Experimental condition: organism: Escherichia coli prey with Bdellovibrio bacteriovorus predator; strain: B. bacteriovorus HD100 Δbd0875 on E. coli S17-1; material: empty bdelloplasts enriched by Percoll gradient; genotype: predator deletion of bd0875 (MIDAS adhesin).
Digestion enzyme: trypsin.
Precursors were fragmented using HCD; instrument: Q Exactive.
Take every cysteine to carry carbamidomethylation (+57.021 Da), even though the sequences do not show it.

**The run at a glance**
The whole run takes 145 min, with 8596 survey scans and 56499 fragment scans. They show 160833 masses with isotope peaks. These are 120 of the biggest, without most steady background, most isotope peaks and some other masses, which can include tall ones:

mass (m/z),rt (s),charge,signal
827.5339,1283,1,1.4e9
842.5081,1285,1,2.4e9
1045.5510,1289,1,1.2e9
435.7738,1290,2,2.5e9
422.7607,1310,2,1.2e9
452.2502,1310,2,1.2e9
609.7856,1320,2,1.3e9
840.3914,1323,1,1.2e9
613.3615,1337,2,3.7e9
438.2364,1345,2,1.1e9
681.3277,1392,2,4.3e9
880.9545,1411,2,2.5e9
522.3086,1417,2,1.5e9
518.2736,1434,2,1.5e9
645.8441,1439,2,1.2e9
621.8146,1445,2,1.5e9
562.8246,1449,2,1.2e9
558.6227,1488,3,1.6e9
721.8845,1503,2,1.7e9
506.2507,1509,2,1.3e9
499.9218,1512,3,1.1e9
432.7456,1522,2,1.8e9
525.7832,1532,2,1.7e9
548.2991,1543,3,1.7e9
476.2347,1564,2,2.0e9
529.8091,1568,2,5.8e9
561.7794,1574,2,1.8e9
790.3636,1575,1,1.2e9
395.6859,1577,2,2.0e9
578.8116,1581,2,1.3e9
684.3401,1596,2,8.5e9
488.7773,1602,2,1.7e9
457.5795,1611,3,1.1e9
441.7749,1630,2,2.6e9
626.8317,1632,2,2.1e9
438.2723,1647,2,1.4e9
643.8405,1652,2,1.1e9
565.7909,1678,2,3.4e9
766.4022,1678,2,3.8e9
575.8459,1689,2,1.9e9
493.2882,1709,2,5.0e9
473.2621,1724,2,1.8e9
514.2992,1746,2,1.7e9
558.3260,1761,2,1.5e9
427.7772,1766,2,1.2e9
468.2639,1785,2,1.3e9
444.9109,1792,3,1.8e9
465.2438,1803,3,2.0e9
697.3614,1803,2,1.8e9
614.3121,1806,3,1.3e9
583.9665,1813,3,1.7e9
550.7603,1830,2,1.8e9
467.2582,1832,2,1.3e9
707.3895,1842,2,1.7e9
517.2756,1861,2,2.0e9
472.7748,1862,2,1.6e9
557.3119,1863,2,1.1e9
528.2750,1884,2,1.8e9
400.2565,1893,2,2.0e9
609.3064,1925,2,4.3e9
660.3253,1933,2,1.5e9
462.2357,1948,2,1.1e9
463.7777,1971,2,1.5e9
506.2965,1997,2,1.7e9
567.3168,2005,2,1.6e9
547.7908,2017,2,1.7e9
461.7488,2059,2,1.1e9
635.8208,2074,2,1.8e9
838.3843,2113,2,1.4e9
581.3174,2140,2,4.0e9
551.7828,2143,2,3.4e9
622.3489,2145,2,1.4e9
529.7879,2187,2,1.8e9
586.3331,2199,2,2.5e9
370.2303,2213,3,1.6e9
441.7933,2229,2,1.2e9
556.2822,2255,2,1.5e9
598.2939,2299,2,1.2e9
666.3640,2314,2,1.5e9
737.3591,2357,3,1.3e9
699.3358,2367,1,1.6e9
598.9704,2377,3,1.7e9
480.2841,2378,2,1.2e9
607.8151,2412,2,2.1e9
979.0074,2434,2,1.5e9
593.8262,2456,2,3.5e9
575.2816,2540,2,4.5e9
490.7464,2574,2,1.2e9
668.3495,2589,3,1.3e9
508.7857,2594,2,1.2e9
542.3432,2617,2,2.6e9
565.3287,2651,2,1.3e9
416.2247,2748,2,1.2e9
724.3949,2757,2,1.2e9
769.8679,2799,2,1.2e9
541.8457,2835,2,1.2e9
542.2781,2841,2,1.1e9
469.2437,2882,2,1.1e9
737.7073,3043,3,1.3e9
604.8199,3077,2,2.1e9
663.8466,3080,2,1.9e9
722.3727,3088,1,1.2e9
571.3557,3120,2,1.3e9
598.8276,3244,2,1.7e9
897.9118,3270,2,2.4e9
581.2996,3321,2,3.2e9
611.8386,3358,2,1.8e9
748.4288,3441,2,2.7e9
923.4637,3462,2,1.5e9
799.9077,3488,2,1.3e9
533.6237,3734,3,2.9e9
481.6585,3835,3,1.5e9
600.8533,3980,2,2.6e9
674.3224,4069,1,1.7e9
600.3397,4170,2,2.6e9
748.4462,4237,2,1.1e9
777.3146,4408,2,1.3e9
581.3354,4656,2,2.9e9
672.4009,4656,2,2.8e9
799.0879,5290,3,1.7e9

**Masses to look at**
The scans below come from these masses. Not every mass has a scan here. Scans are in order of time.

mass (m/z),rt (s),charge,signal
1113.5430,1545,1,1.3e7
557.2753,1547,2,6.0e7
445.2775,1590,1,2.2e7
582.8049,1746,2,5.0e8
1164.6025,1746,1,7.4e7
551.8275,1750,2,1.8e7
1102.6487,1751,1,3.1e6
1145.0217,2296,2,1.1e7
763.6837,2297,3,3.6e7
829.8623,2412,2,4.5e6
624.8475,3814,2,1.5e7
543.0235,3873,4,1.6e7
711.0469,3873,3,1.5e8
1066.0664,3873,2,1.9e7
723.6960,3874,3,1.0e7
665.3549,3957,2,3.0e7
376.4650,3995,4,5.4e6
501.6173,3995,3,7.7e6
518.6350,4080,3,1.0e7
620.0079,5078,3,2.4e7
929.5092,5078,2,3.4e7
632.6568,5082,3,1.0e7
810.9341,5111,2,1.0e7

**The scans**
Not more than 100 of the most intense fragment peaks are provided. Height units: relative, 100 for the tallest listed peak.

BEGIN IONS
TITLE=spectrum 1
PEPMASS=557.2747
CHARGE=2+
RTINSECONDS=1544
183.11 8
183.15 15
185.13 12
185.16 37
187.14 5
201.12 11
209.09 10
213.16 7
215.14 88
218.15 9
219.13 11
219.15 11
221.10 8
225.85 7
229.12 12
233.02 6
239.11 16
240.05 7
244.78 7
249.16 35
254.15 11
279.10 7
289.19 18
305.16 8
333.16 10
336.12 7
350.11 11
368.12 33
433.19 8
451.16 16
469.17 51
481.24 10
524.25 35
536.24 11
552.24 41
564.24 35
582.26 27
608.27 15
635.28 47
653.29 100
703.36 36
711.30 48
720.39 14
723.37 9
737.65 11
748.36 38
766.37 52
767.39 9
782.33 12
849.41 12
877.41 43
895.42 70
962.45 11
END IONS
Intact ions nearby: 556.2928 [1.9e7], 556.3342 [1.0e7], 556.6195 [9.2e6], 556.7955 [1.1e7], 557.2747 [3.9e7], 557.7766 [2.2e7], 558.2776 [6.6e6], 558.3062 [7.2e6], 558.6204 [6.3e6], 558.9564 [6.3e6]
Proposed sequence: AIDDHTLEVT
Confidence: 98%
Identified fragments:
ion	m/z
y2	219.13
b2	185.13
b5	552.24
b6	653.29
b7	766.37
b8	895.42
y2-18	201.12
b6-18	635.28
b7-18	748.36
b8-18	877.41
a5	524.25
int(DDH)	368.12
int(DDHT)	469.17
int(HTLE)	481.24

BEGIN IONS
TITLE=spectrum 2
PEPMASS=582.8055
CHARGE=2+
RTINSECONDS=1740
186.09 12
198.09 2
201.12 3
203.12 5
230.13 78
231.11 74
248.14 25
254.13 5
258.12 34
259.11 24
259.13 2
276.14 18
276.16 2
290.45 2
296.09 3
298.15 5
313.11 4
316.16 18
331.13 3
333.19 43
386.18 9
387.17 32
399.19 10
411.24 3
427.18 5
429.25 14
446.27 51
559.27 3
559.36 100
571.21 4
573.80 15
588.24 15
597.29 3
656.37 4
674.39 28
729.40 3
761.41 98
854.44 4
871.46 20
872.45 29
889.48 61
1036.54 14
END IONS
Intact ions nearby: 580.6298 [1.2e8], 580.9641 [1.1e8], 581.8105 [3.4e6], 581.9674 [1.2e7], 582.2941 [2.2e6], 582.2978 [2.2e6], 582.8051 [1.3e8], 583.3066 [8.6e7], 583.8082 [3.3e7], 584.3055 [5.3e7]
Proposed sequence: QFQSDILGTR
Confidence: 99%
Identified fragments:
ion	m/z
y2	276.16
y3	333.19
y4	446.27
y5	559.36
y6	674.39
y7	761.41
y8	889.48
y9	1036.54
b2	276.14
y3-17	316.16
y4-17	429.25
y6-18	656.37
y8-18	871.46
y8-17	872.45
b2-18	258.12
b2-17	259.11
b3-18	386.18
b3-17	387.17
b5-18	588.24
a2	248.14
p-18(2+)	573.80
int(QSD-18)	313.11
int(QSD)	331.13

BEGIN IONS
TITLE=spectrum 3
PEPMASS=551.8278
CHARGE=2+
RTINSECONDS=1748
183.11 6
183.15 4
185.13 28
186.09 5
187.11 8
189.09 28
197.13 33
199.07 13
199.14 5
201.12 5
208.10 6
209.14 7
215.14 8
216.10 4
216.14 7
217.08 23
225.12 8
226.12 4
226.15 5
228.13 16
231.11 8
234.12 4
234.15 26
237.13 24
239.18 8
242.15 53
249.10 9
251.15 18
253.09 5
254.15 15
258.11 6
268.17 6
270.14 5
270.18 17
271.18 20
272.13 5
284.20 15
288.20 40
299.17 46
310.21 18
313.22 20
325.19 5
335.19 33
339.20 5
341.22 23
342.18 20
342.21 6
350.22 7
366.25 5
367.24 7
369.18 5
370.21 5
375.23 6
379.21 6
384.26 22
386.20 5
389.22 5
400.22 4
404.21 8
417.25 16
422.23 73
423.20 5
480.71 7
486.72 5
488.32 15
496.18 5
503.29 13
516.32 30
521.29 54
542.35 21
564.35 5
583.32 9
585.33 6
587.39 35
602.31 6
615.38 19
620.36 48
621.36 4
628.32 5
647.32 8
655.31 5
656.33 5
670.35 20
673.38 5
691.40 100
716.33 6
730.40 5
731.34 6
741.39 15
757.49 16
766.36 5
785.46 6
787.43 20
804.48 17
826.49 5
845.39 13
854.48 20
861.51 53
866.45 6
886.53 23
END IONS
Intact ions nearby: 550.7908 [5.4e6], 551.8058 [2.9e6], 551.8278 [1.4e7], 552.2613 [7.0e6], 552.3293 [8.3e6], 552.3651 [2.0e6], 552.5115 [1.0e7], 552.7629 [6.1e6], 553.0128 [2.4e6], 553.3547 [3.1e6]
Proposed sequence: AGLGIAVVSTSK
Confidence: 99%
Identified fragments:
ion	m/z
y2	234.15
y3	335.19
y4	422.23
y5	521.29
y6	620.36
y7	691.40
y8	804.48
y9	861.51
b3	242.15
b4	299.17
y2-18	216.14
y4-18	404.21
y5-18	503.29
y7-18	673.38
b7-18	564.35
a4	271.18
int(GLG)	228.13
int(AVV)	270.18
int(LGI)	284.20
int(GLGI)	341.22

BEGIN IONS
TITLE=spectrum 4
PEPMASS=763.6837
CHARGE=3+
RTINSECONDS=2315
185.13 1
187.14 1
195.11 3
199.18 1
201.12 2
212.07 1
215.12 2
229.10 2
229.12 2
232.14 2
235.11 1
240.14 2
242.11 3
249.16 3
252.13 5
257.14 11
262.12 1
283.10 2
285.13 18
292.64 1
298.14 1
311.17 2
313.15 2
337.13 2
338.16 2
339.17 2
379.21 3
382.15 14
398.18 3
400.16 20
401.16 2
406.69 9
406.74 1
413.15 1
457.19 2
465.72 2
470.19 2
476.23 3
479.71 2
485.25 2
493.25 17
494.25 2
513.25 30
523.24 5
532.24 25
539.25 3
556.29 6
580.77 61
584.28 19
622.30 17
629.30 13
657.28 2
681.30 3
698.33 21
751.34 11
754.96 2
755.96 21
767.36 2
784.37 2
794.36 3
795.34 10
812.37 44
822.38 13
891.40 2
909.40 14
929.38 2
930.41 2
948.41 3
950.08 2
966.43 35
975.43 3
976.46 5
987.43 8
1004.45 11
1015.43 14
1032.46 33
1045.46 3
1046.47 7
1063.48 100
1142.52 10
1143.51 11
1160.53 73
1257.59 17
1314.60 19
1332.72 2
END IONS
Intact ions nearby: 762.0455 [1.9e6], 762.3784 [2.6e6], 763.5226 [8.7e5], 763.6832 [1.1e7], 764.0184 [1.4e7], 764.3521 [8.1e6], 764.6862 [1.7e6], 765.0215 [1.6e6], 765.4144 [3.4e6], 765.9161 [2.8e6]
Proposed sequence: HFDLANNYGPPPGSAEENFGR
Confidence: 99%
Identified fragments:
ion	m/z
y2	232.14
y3	379.21
y4	493.25
y5	622.30
y6	751.34
y7	822.38
y8	909.40
y9	966.43
y10	1063.48
y10(2+)	532.24
y11	1160.53
y11(2+)	580.77
y12	1257.59
y12(2+)	629.30
y13	1314.60
b2	285.13
b3	400.16
b4	513.25
b5	584.28
b5(2+)	292.64
b6	698.33
b7	812.37
b7(2+)	406.69
b8	975.43
b9	1032.46
y2-17	215.12
y4-17	476.23
y8-18	891.40
y9-18	948.41
y10-18(2+)	523.24
y11-18	1142.52
y11-17	1143.51
b3-18	382.15
b6-17	681.30
b7-18	794.36
b7-17	795.34
b7-17(2+)	398.18
b8-17(2+)	479.71
b9-17	1015.43
a2	257.14
a4	485.25
a5	556.29
a7	784.37
int(LA)	185.13
int(PP)	195.11
int(DL-28)	201.12
int(NN)	229.10
int(DL)	229.12
int(PGS)	242.11
int(GPP)	252.13
int(NF)	262.12
int(PGSA)	313.15
int(PPGS)	339.17
int(PPGSAE)	539.25

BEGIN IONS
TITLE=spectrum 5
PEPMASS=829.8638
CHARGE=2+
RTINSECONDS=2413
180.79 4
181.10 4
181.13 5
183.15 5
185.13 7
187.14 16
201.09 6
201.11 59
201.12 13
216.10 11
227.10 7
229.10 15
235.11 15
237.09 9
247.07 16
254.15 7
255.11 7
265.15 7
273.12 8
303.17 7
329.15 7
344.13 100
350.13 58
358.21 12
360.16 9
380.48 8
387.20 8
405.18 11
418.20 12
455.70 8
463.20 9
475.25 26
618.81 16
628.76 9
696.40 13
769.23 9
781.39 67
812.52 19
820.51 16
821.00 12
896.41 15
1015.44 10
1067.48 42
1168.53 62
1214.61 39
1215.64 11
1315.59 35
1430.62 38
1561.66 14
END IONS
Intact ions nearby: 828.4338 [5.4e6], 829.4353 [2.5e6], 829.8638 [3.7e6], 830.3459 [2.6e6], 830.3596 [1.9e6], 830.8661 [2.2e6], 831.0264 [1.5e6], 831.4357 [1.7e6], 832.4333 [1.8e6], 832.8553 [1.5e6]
Proposed sequence: PMDFTGNDTYNLDR
Confidence: 99%
Identified fragments:
ion	m/z
y6	781.39
y7	896.41
y9	1067.48
y10	1168.53
y11	1315.59
y12	1430.62
y13	1561.66
b2	229.10
b3	344.13
y2-17	273.12
a2	201.11
int(MD)	247.07

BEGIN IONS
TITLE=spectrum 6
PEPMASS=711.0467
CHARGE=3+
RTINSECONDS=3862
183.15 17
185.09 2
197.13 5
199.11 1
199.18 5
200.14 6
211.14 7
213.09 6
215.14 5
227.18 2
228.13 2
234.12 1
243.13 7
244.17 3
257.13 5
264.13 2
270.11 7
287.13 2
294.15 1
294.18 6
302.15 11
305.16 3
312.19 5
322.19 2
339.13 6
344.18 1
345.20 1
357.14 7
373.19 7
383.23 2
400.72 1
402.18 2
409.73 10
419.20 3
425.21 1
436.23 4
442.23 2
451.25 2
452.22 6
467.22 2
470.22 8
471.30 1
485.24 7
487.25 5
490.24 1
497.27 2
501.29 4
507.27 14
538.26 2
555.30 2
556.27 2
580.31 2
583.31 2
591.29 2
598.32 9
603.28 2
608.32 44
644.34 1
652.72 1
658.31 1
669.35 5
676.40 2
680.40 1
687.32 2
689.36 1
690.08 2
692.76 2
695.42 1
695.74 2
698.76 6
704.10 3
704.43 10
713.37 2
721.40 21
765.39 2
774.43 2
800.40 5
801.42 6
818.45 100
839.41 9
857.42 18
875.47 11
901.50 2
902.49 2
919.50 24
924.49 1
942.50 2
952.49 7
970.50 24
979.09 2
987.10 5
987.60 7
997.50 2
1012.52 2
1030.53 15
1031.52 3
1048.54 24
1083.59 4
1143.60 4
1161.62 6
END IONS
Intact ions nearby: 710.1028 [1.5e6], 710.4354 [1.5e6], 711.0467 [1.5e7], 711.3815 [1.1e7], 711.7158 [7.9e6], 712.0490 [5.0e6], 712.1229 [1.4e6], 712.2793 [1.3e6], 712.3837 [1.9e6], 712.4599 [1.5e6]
Proposed sequence: GLMAKPDGSIIETPITANFR
Confidence: 99%
Identified fragments:
ion	m/z
y2	322.19
y3	436.23
y4	507.27
y5	608.32
y6	721.40
y7	818.45
y7(2+)	409.73
y8	919.50
y9	1048.54
y10	1161.62
b3	302.15
b4	373.19
b5	501.29
b7	713.37
b9	857.42
b10	970.50
b11	1083.59
y2-17	305.16
y3-17	419.20
y4-17	490.24
y5-17	591.29
y7-17	801.42
y7-18(2+)	400.72
y8-18	901.50
y8-18(2+)	451.25
y9-18	1030.53
y9-17	1031.52
b9-18	839.41
b10-18	952.49
int(PI-28)	183.15
int(PD-28)	185.09
int(IT-18)	197.13
int(TP)	199.11
int(II-28)	199.18
int(AK)	200.14
int(PI)	211.14
int(PD)	213.09
int(IT)	215.14
int(II)	227.18
int(IE)	243.13
int(PDG)	270.11
int(TAN)	287.13
int(TPI-18)	294.18
int(TPI)	312.19
int(IET)	344.18
int(PDGS)	357.14
int(PITA)	383.23
int(PDGSI)	470.22
int(PITAN)	497.27
int(PDGSII)	583.31

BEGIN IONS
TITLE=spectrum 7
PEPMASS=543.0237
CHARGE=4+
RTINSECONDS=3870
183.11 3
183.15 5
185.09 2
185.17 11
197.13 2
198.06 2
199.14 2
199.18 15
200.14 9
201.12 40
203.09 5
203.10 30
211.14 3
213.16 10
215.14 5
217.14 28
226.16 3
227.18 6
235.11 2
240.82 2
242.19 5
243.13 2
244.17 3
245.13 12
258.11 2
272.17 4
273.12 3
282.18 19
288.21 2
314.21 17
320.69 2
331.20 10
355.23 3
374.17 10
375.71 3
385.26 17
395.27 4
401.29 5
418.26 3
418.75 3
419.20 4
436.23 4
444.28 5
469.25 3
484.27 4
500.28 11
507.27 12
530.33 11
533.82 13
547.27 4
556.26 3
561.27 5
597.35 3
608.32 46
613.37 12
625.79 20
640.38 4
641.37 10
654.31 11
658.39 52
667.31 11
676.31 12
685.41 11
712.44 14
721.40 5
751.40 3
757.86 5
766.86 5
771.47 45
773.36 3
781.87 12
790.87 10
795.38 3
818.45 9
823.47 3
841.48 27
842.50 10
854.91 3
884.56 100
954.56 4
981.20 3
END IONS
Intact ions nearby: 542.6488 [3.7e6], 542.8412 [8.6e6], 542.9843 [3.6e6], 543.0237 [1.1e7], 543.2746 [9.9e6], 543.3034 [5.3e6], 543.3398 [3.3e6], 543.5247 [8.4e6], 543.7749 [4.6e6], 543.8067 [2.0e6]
Proposed sequence: GLMAKPDGSIIETPITANFR, carrying a calcium ion in place of two protons (+37.947 Da) at an undetermined site
Confidence: 40%
Identified fragments:
ion	m/z
y3	436.23
y4	507.27
y5	608.32
y6	721.40
y7	818.45
b11(2+)	561.27
b12(2+)	625.79
b13(2+)	676.31
y3-17	419.20
b13-18(2+)	667.31

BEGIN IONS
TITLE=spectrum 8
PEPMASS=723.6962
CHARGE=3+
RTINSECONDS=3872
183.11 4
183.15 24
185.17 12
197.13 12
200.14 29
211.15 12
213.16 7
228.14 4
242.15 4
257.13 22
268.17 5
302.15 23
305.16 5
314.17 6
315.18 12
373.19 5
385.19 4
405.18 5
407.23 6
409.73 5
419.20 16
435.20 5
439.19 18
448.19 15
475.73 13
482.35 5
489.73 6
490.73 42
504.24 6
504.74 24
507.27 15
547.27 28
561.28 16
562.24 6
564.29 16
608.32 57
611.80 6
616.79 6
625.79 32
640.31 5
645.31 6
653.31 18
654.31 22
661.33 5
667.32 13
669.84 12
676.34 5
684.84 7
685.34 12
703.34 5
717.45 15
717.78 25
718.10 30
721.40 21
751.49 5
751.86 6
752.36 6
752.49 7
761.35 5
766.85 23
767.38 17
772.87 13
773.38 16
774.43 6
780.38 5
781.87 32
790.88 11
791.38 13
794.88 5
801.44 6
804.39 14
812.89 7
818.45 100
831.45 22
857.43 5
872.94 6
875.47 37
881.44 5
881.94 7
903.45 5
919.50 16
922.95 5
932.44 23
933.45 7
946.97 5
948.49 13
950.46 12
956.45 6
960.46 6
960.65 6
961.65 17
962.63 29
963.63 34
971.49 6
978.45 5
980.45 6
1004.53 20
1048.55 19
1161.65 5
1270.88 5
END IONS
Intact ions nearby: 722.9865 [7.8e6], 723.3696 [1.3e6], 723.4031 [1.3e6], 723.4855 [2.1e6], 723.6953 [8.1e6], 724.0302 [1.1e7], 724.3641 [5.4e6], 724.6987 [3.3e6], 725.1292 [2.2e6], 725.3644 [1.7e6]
Against scan 6, the neutral mass is about 37.95 Da heavier. Shared peaks include scan 6's b4, y4, y5, y6, y7, y7(2+), y8 and y9.
Proposed sequence: GLMAKPDGSIIETPITANFR and a calcium ion in place of two protons (+37.947 Da), position not fixed by the fragments
Confidence: 90%
Identified fragments:
ion	m/z
y4	507.27
y5	608.32
y6	721.40
y7	818.45
y7(2+)	409.73
y8	919.50
y9	1048.55
y10	1161.65
b3	302.15
b4	373.19
b9(2+)	448.19
b10(2+)	504.74
b11(2+)	561.28
b12(2+)	625.79
y2-17	305.16
y3-17	419.20
y7-17	801.44
b9-18(2+)	439.19
b12-18(2+)	616.79
b13-18(2+)	667.32
b15-17(2+)	772.87
b15-17(2+) 13C	773.38

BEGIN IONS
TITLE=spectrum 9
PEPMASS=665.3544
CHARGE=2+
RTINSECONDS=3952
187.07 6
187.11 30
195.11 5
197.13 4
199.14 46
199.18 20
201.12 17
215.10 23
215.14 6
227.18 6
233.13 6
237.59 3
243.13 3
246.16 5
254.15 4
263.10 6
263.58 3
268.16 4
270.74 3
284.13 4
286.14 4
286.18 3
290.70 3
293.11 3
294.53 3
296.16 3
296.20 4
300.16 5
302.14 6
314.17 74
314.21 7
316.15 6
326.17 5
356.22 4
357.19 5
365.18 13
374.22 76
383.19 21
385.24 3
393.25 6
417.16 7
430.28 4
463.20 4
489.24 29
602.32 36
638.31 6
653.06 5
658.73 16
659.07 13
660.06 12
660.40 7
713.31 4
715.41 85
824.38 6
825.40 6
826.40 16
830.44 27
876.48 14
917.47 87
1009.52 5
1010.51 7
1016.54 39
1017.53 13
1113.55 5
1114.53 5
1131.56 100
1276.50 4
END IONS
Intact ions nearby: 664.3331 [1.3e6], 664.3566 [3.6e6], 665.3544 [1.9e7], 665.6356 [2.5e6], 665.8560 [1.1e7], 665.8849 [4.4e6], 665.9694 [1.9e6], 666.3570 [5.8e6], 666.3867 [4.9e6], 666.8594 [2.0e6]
Proposed sequence: VVDVSDLLDQAR
Confidence: 99%
Identified fragments:
ion	m/z
y2	246.16
y3	374.22
y4	489.24
y5	602.32
y6	715.41
y7	830.44
y8	917.47
y9	1016.54
y10	1131.56
b2	199.14
b3	314.17
y3-17	357.19
y10-18	1113.55
y10-17	1114.53
b3-18	296.16
a3	286.18
int(VS)	187.11
int(LL-28)	199.18
int(VD)	215.10
int(LL)	227.18
int(DVS-18)	284.13
int(DVS)	302.14
int(SDL)	316.15
int(DVSD)	417.16

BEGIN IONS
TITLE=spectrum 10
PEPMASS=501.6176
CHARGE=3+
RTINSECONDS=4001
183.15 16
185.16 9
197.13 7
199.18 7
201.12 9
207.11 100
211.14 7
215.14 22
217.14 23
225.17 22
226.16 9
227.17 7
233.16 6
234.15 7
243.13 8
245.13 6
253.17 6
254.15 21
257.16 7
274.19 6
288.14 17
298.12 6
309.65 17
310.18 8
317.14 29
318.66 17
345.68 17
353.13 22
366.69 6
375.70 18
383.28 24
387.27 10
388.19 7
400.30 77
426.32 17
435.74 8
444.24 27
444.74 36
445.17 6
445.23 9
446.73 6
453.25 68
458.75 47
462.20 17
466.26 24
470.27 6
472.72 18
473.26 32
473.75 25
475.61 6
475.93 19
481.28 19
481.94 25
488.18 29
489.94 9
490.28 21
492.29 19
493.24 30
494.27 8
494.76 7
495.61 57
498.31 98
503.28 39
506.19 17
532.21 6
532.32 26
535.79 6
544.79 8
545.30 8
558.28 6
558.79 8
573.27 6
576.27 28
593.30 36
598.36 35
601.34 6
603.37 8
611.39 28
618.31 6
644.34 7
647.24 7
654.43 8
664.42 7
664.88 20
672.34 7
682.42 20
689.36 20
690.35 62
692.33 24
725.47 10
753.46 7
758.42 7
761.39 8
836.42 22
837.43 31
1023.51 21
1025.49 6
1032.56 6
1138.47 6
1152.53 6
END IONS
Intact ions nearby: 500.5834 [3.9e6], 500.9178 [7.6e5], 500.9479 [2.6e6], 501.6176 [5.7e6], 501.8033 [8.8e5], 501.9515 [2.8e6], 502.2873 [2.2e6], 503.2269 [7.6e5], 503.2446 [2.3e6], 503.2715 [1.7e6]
Proposed sequence: RLLDLAAPDIIVR, carrying a calcium ion in place of two protons (+37.947 Da) at an undetermined site
Confidence: 90%
Identified fragments:
ion	m/z
y2	274.19
y3	387.27
y6(2+)	375.70
y8(2+)	446.73
y9(2+)	503.28
b3	383.28
b4	498.31
b5	611.39
b6	682.42
b7	753.46
b10(2+)	558.79
b12(2+)	664.88
y2-17	257.16
y5-17(2+)	318.66
y6-18(2+)	366.69
y9-18(2+)	494.27
y9-17(2+)	494.76
b2-17	253.17
b4-17	481.28
b6-18	664.42
b9-18(2+)	493.24
a6	654.43
a7	725.47
p-18(3+)	495.61
int(PD[Cation:Ca]IIV)	576.27

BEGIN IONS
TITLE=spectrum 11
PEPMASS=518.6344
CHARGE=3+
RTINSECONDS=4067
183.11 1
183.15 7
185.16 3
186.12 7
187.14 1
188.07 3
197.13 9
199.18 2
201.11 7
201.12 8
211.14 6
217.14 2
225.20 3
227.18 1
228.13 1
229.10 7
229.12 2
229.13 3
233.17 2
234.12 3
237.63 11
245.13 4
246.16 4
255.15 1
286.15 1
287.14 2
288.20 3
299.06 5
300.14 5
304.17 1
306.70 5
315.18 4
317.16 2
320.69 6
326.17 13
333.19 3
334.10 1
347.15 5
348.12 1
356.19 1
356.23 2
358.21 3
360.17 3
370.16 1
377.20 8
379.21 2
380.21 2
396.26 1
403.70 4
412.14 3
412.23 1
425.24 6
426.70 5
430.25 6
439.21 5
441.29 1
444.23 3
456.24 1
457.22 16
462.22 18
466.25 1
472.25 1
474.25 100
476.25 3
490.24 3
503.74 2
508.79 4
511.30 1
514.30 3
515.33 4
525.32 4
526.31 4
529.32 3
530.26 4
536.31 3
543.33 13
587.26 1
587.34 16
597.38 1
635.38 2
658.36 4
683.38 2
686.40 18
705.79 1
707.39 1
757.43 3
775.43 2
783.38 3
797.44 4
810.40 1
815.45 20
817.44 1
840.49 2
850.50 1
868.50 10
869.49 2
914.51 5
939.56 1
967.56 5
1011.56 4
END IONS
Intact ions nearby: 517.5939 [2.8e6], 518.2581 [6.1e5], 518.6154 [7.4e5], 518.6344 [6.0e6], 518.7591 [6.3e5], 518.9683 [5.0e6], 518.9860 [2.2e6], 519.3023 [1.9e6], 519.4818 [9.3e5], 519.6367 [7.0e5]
Proposed sequence: GKFPLPVEVIPMAR
Confidence: 99%
Identified fragments:
ion	m/z
y2	246.16
y3	377.20
y4	474.25
y4(2+)	237.63
y5	587.34
y6	686.40
y7	815.45
y8	914.51
y9	1011.56
b2	186.12
b3	333.19
b4	430.25
b5	543.33
b6(2+)	320.69
b9	967.56
y2-17	229.13
y3-17	360.17
y4-18	456.24
y4-17	457.22
y4-17(2+)	229.12
y7-18	797.44
b3-18	315.18
b4-18	412.23
b5-18	525.32
a5	515.33
a9	939.56
int(PL-28)	183.15
int(PV)	197.13
int(PM-28)	201.11
int(PL)	211.14
int(FP-28)	217.14
int(PM)	229.10
int(FP)	245.13
int(PMA)	300.14
int(PVE)	326.17
int(FPL)	358.21
int(PVEV)	425.24
int(PLPVE)	536.31
int(PLPVEV)	635.38

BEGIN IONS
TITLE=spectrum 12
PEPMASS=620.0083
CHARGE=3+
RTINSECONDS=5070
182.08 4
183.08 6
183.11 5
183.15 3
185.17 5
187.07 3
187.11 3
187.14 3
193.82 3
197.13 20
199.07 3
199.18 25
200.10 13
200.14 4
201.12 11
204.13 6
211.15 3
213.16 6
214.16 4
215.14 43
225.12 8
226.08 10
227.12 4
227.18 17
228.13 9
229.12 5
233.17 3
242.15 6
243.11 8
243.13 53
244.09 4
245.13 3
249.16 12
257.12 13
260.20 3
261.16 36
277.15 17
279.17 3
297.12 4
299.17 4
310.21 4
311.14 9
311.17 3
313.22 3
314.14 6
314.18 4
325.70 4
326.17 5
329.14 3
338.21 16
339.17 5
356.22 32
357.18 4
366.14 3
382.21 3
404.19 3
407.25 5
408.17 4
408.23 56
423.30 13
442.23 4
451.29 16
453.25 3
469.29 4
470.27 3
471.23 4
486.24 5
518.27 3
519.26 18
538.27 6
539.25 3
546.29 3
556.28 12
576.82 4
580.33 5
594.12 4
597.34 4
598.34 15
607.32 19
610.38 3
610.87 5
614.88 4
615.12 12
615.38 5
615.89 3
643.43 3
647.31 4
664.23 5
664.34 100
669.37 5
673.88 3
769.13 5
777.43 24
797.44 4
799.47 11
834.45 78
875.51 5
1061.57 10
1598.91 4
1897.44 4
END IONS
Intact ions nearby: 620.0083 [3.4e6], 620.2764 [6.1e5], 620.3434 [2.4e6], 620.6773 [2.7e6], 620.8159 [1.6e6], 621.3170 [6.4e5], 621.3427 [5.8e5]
Proposed sequence: ELLIEAQNLGLGAQFGGK
Confidence: 99%
Identified fragments:
ion	m/z
y2	204.13
y3	261.16
y4	408.23
y6	607.32
y7	664.34
y8	777.43
y9	834.45
y11	1061.57
b2	243.13
b3	356.22
b4	469.29
b5	598.34
b6	669.37
b7	797.44
y2-17	187.11
y5-17	519.26
y7-17	647.31
b2-18	225.12
b3-18	338.21
b4-18	451.29
b5-18	580.33
a2	215.14
int(LL-28)	199.18
int(AQ)	200.10
int(NL-28)	200.14
int(LL)	227.18
int(NL)	228.13
int(LGA)	242.15
int(QN)	243.11
int(GAQ)	257.12
int(GLGA)	299.17
int(EAQ-18)	311.14
int(AQN)	314.14
int(EAQ)	329.14
int(GAQF)	404.19
int(IEAQ)	442.23

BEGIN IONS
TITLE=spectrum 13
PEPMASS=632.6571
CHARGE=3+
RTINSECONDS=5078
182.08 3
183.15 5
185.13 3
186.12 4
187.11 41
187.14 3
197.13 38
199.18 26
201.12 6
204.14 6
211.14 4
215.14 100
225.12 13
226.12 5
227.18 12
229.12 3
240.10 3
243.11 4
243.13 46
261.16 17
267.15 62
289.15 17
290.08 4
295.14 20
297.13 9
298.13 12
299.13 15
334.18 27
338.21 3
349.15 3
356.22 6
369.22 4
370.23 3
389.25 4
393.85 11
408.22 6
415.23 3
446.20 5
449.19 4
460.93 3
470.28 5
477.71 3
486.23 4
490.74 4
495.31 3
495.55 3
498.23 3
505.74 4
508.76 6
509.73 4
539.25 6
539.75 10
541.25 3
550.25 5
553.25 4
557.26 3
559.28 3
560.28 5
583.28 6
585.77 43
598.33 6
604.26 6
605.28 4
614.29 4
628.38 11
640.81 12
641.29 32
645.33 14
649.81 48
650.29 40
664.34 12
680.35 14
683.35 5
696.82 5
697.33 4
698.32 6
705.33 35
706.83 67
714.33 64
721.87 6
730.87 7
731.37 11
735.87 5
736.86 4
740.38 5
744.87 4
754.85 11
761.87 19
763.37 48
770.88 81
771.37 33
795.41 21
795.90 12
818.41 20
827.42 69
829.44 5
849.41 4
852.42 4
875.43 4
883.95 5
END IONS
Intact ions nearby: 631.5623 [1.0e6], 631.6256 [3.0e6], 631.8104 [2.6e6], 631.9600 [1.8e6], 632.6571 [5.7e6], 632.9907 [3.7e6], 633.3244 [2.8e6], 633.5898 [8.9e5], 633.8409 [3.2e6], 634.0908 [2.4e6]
Proposed sequence: unidentified

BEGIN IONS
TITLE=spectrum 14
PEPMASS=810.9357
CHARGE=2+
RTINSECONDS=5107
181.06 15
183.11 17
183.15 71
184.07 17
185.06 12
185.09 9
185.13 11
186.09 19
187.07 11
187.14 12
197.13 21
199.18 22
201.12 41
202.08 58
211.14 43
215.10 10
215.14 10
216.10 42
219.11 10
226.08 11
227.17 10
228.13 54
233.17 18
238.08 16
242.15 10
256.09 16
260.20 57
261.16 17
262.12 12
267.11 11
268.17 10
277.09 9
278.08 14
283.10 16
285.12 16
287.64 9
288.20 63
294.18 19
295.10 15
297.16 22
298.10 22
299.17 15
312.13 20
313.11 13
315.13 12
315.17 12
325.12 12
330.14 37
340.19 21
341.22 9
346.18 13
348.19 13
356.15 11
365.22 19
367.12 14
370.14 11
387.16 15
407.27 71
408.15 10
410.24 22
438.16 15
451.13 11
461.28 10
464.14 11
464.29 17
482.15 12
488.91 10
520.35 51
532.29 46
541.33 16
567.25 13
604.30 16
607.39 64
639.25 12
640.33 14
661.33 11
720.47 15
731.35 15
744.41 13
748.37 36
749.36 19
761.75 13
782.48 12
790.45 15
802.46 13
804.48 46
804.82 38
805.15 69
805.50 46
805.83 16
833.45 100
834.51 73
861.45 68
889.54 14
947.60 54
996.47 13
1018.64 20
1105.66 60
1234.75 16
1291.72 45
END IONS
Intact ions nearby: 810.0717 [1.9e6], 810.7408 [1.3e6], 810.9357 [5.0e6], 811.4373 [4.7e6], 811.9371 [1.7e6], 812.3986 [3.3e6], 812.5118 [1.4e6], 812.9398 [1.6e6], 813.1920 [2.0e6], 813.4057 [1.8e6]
Proposed sequence: NSQGESALNLSLFLK
Confidence: 99%
Identified fragments:
ion	m/z
y2	260.20
y3	407.27
y4	520.35
y5	607.39
y6	720.47
y7	834.51
y8	947.60
y9	1018.64
y10	1105.66
y12	1291.72
b2	202.08
b3	330.14
b4	387.16
b2-18	184.07
b2-17	185.06
b3-18	312.13
b3-17	313.11
b4-17	370.14
b10-18	996.47
int(NLS-18)	297.16
int(ALN)	299.17
int(QGE)	315.13
int(NLS)	315.17
int(LNL)	341.22
int(SLF)	348.19

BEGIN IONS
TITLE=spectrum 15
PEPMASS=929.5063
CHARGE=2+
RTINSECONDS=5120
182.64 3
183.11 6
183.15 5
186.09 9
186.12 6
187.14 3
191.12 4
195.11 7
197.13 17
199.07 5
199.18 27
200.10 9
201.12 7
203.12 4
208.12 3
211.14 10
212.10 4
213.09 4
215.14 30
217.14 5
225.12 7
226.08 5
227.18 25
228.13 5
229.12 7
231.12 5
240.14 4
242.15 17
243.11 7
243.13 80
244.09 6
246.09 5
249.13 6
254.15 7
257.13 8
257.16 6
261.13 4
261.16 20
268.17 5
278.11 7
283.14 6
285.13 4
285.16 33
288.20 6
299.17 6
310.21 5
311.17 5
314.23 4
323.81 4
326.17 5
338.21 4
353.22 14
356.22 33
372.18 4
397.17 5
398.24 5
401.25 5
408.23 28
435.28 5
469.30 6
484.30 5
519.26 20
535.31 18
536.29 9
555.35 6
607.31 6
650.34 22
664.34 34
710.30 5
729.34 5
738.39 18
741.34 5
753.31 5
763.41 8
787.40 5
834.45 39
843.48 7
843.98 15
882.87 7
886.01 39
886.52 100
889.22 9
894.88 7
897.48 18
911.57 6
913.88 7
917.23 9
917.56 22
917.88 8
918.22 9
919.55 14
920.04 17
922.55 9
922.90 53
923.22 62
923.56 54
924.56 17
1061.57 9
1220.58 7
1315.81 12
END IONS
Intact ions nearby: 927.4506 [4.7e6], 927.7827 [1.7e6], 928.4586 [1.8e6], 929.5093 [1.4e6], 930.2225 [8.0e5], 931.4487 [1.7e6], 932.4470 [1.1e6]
Same neutral mass as scan 12, at another charge. Shared peaks include that scan's b3, b4, y3, y4, y6, y7, y9 and y11.
Proposed sequence: ELLIEAQNLGLGAQFGGK
Confidence: 99%
Identified fragments:
ion	m/z
y3	261.16
y4	408.23
y5	536.29
y6	607.31
y7	664.34
y9	834.45
y11	1061.57
b2	243.13
b3	356.22
b4	469.30
y2-18	186.12
y5-17	519.26
b2-18	225.12
b3-18	338.21
a2	215.14
int(GLG)	228.13
int(LGA)	242.15
int(GAQ)	257.13
int(NLG)	285.16
int(GLGA)	299.17
int(NLGL)	398.24

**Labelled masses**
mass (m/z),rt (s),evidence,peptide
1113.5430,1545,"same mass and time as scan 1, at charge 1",AIDDHTLEVT
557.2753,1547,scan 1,AIDDHTLEVT
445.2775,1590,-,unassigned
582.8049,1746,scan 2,QFQSDILGTR
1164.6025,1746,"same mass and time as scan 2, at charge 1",QFQSDILGTR
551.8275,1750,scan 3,AGLGIAVVSTSK
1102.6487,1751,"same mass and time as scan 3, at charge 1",AGLGIAVVSTSK
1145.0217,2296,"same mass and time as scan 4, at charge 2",HFDLANNYGPPPGSAEENFGR
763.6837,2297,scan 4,HFDLANNYGPPPGSAEENFGR
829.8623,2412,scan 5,PMDFTGNDTYNLDR
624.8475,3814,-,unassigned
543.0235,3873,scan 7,"GLMAKPDGSIIETPITANFR and a calcium ion in place of two protons (+37.947 Da), position not fixed by the fragments (only a guess)"
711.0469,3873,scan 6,GLMAKPDGSIIETPITANFR
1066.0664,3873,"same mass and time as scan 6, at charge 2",GLMAKPDGSIIETPITANFR
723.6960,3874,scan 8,GLMAKPDGSIIETPITANFR + a calcium ion in place of two protons (+37.947 Da) (site open)
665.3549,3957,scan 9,VVDVSDLLDQAR
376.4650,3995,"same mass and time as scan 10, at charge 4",RLLDLAAPDIIVR with a calcium ion in place of two protons (+37.947 Da) (unlocalised)
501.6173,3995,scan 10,"RLLDLAAPDIIVR plus a calcium ion in place of two protons (+37.947 Da), site not determined"
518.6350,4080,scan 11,GKFPLPVEVIPMAR
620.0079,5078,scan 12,ELLIEAQNLGLGAQFGGK
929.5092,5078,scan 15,ELLIEAQNLGLGAQFGGK
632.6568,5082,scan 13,unassigned
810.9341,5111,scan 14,NSQGESALNLSLFLK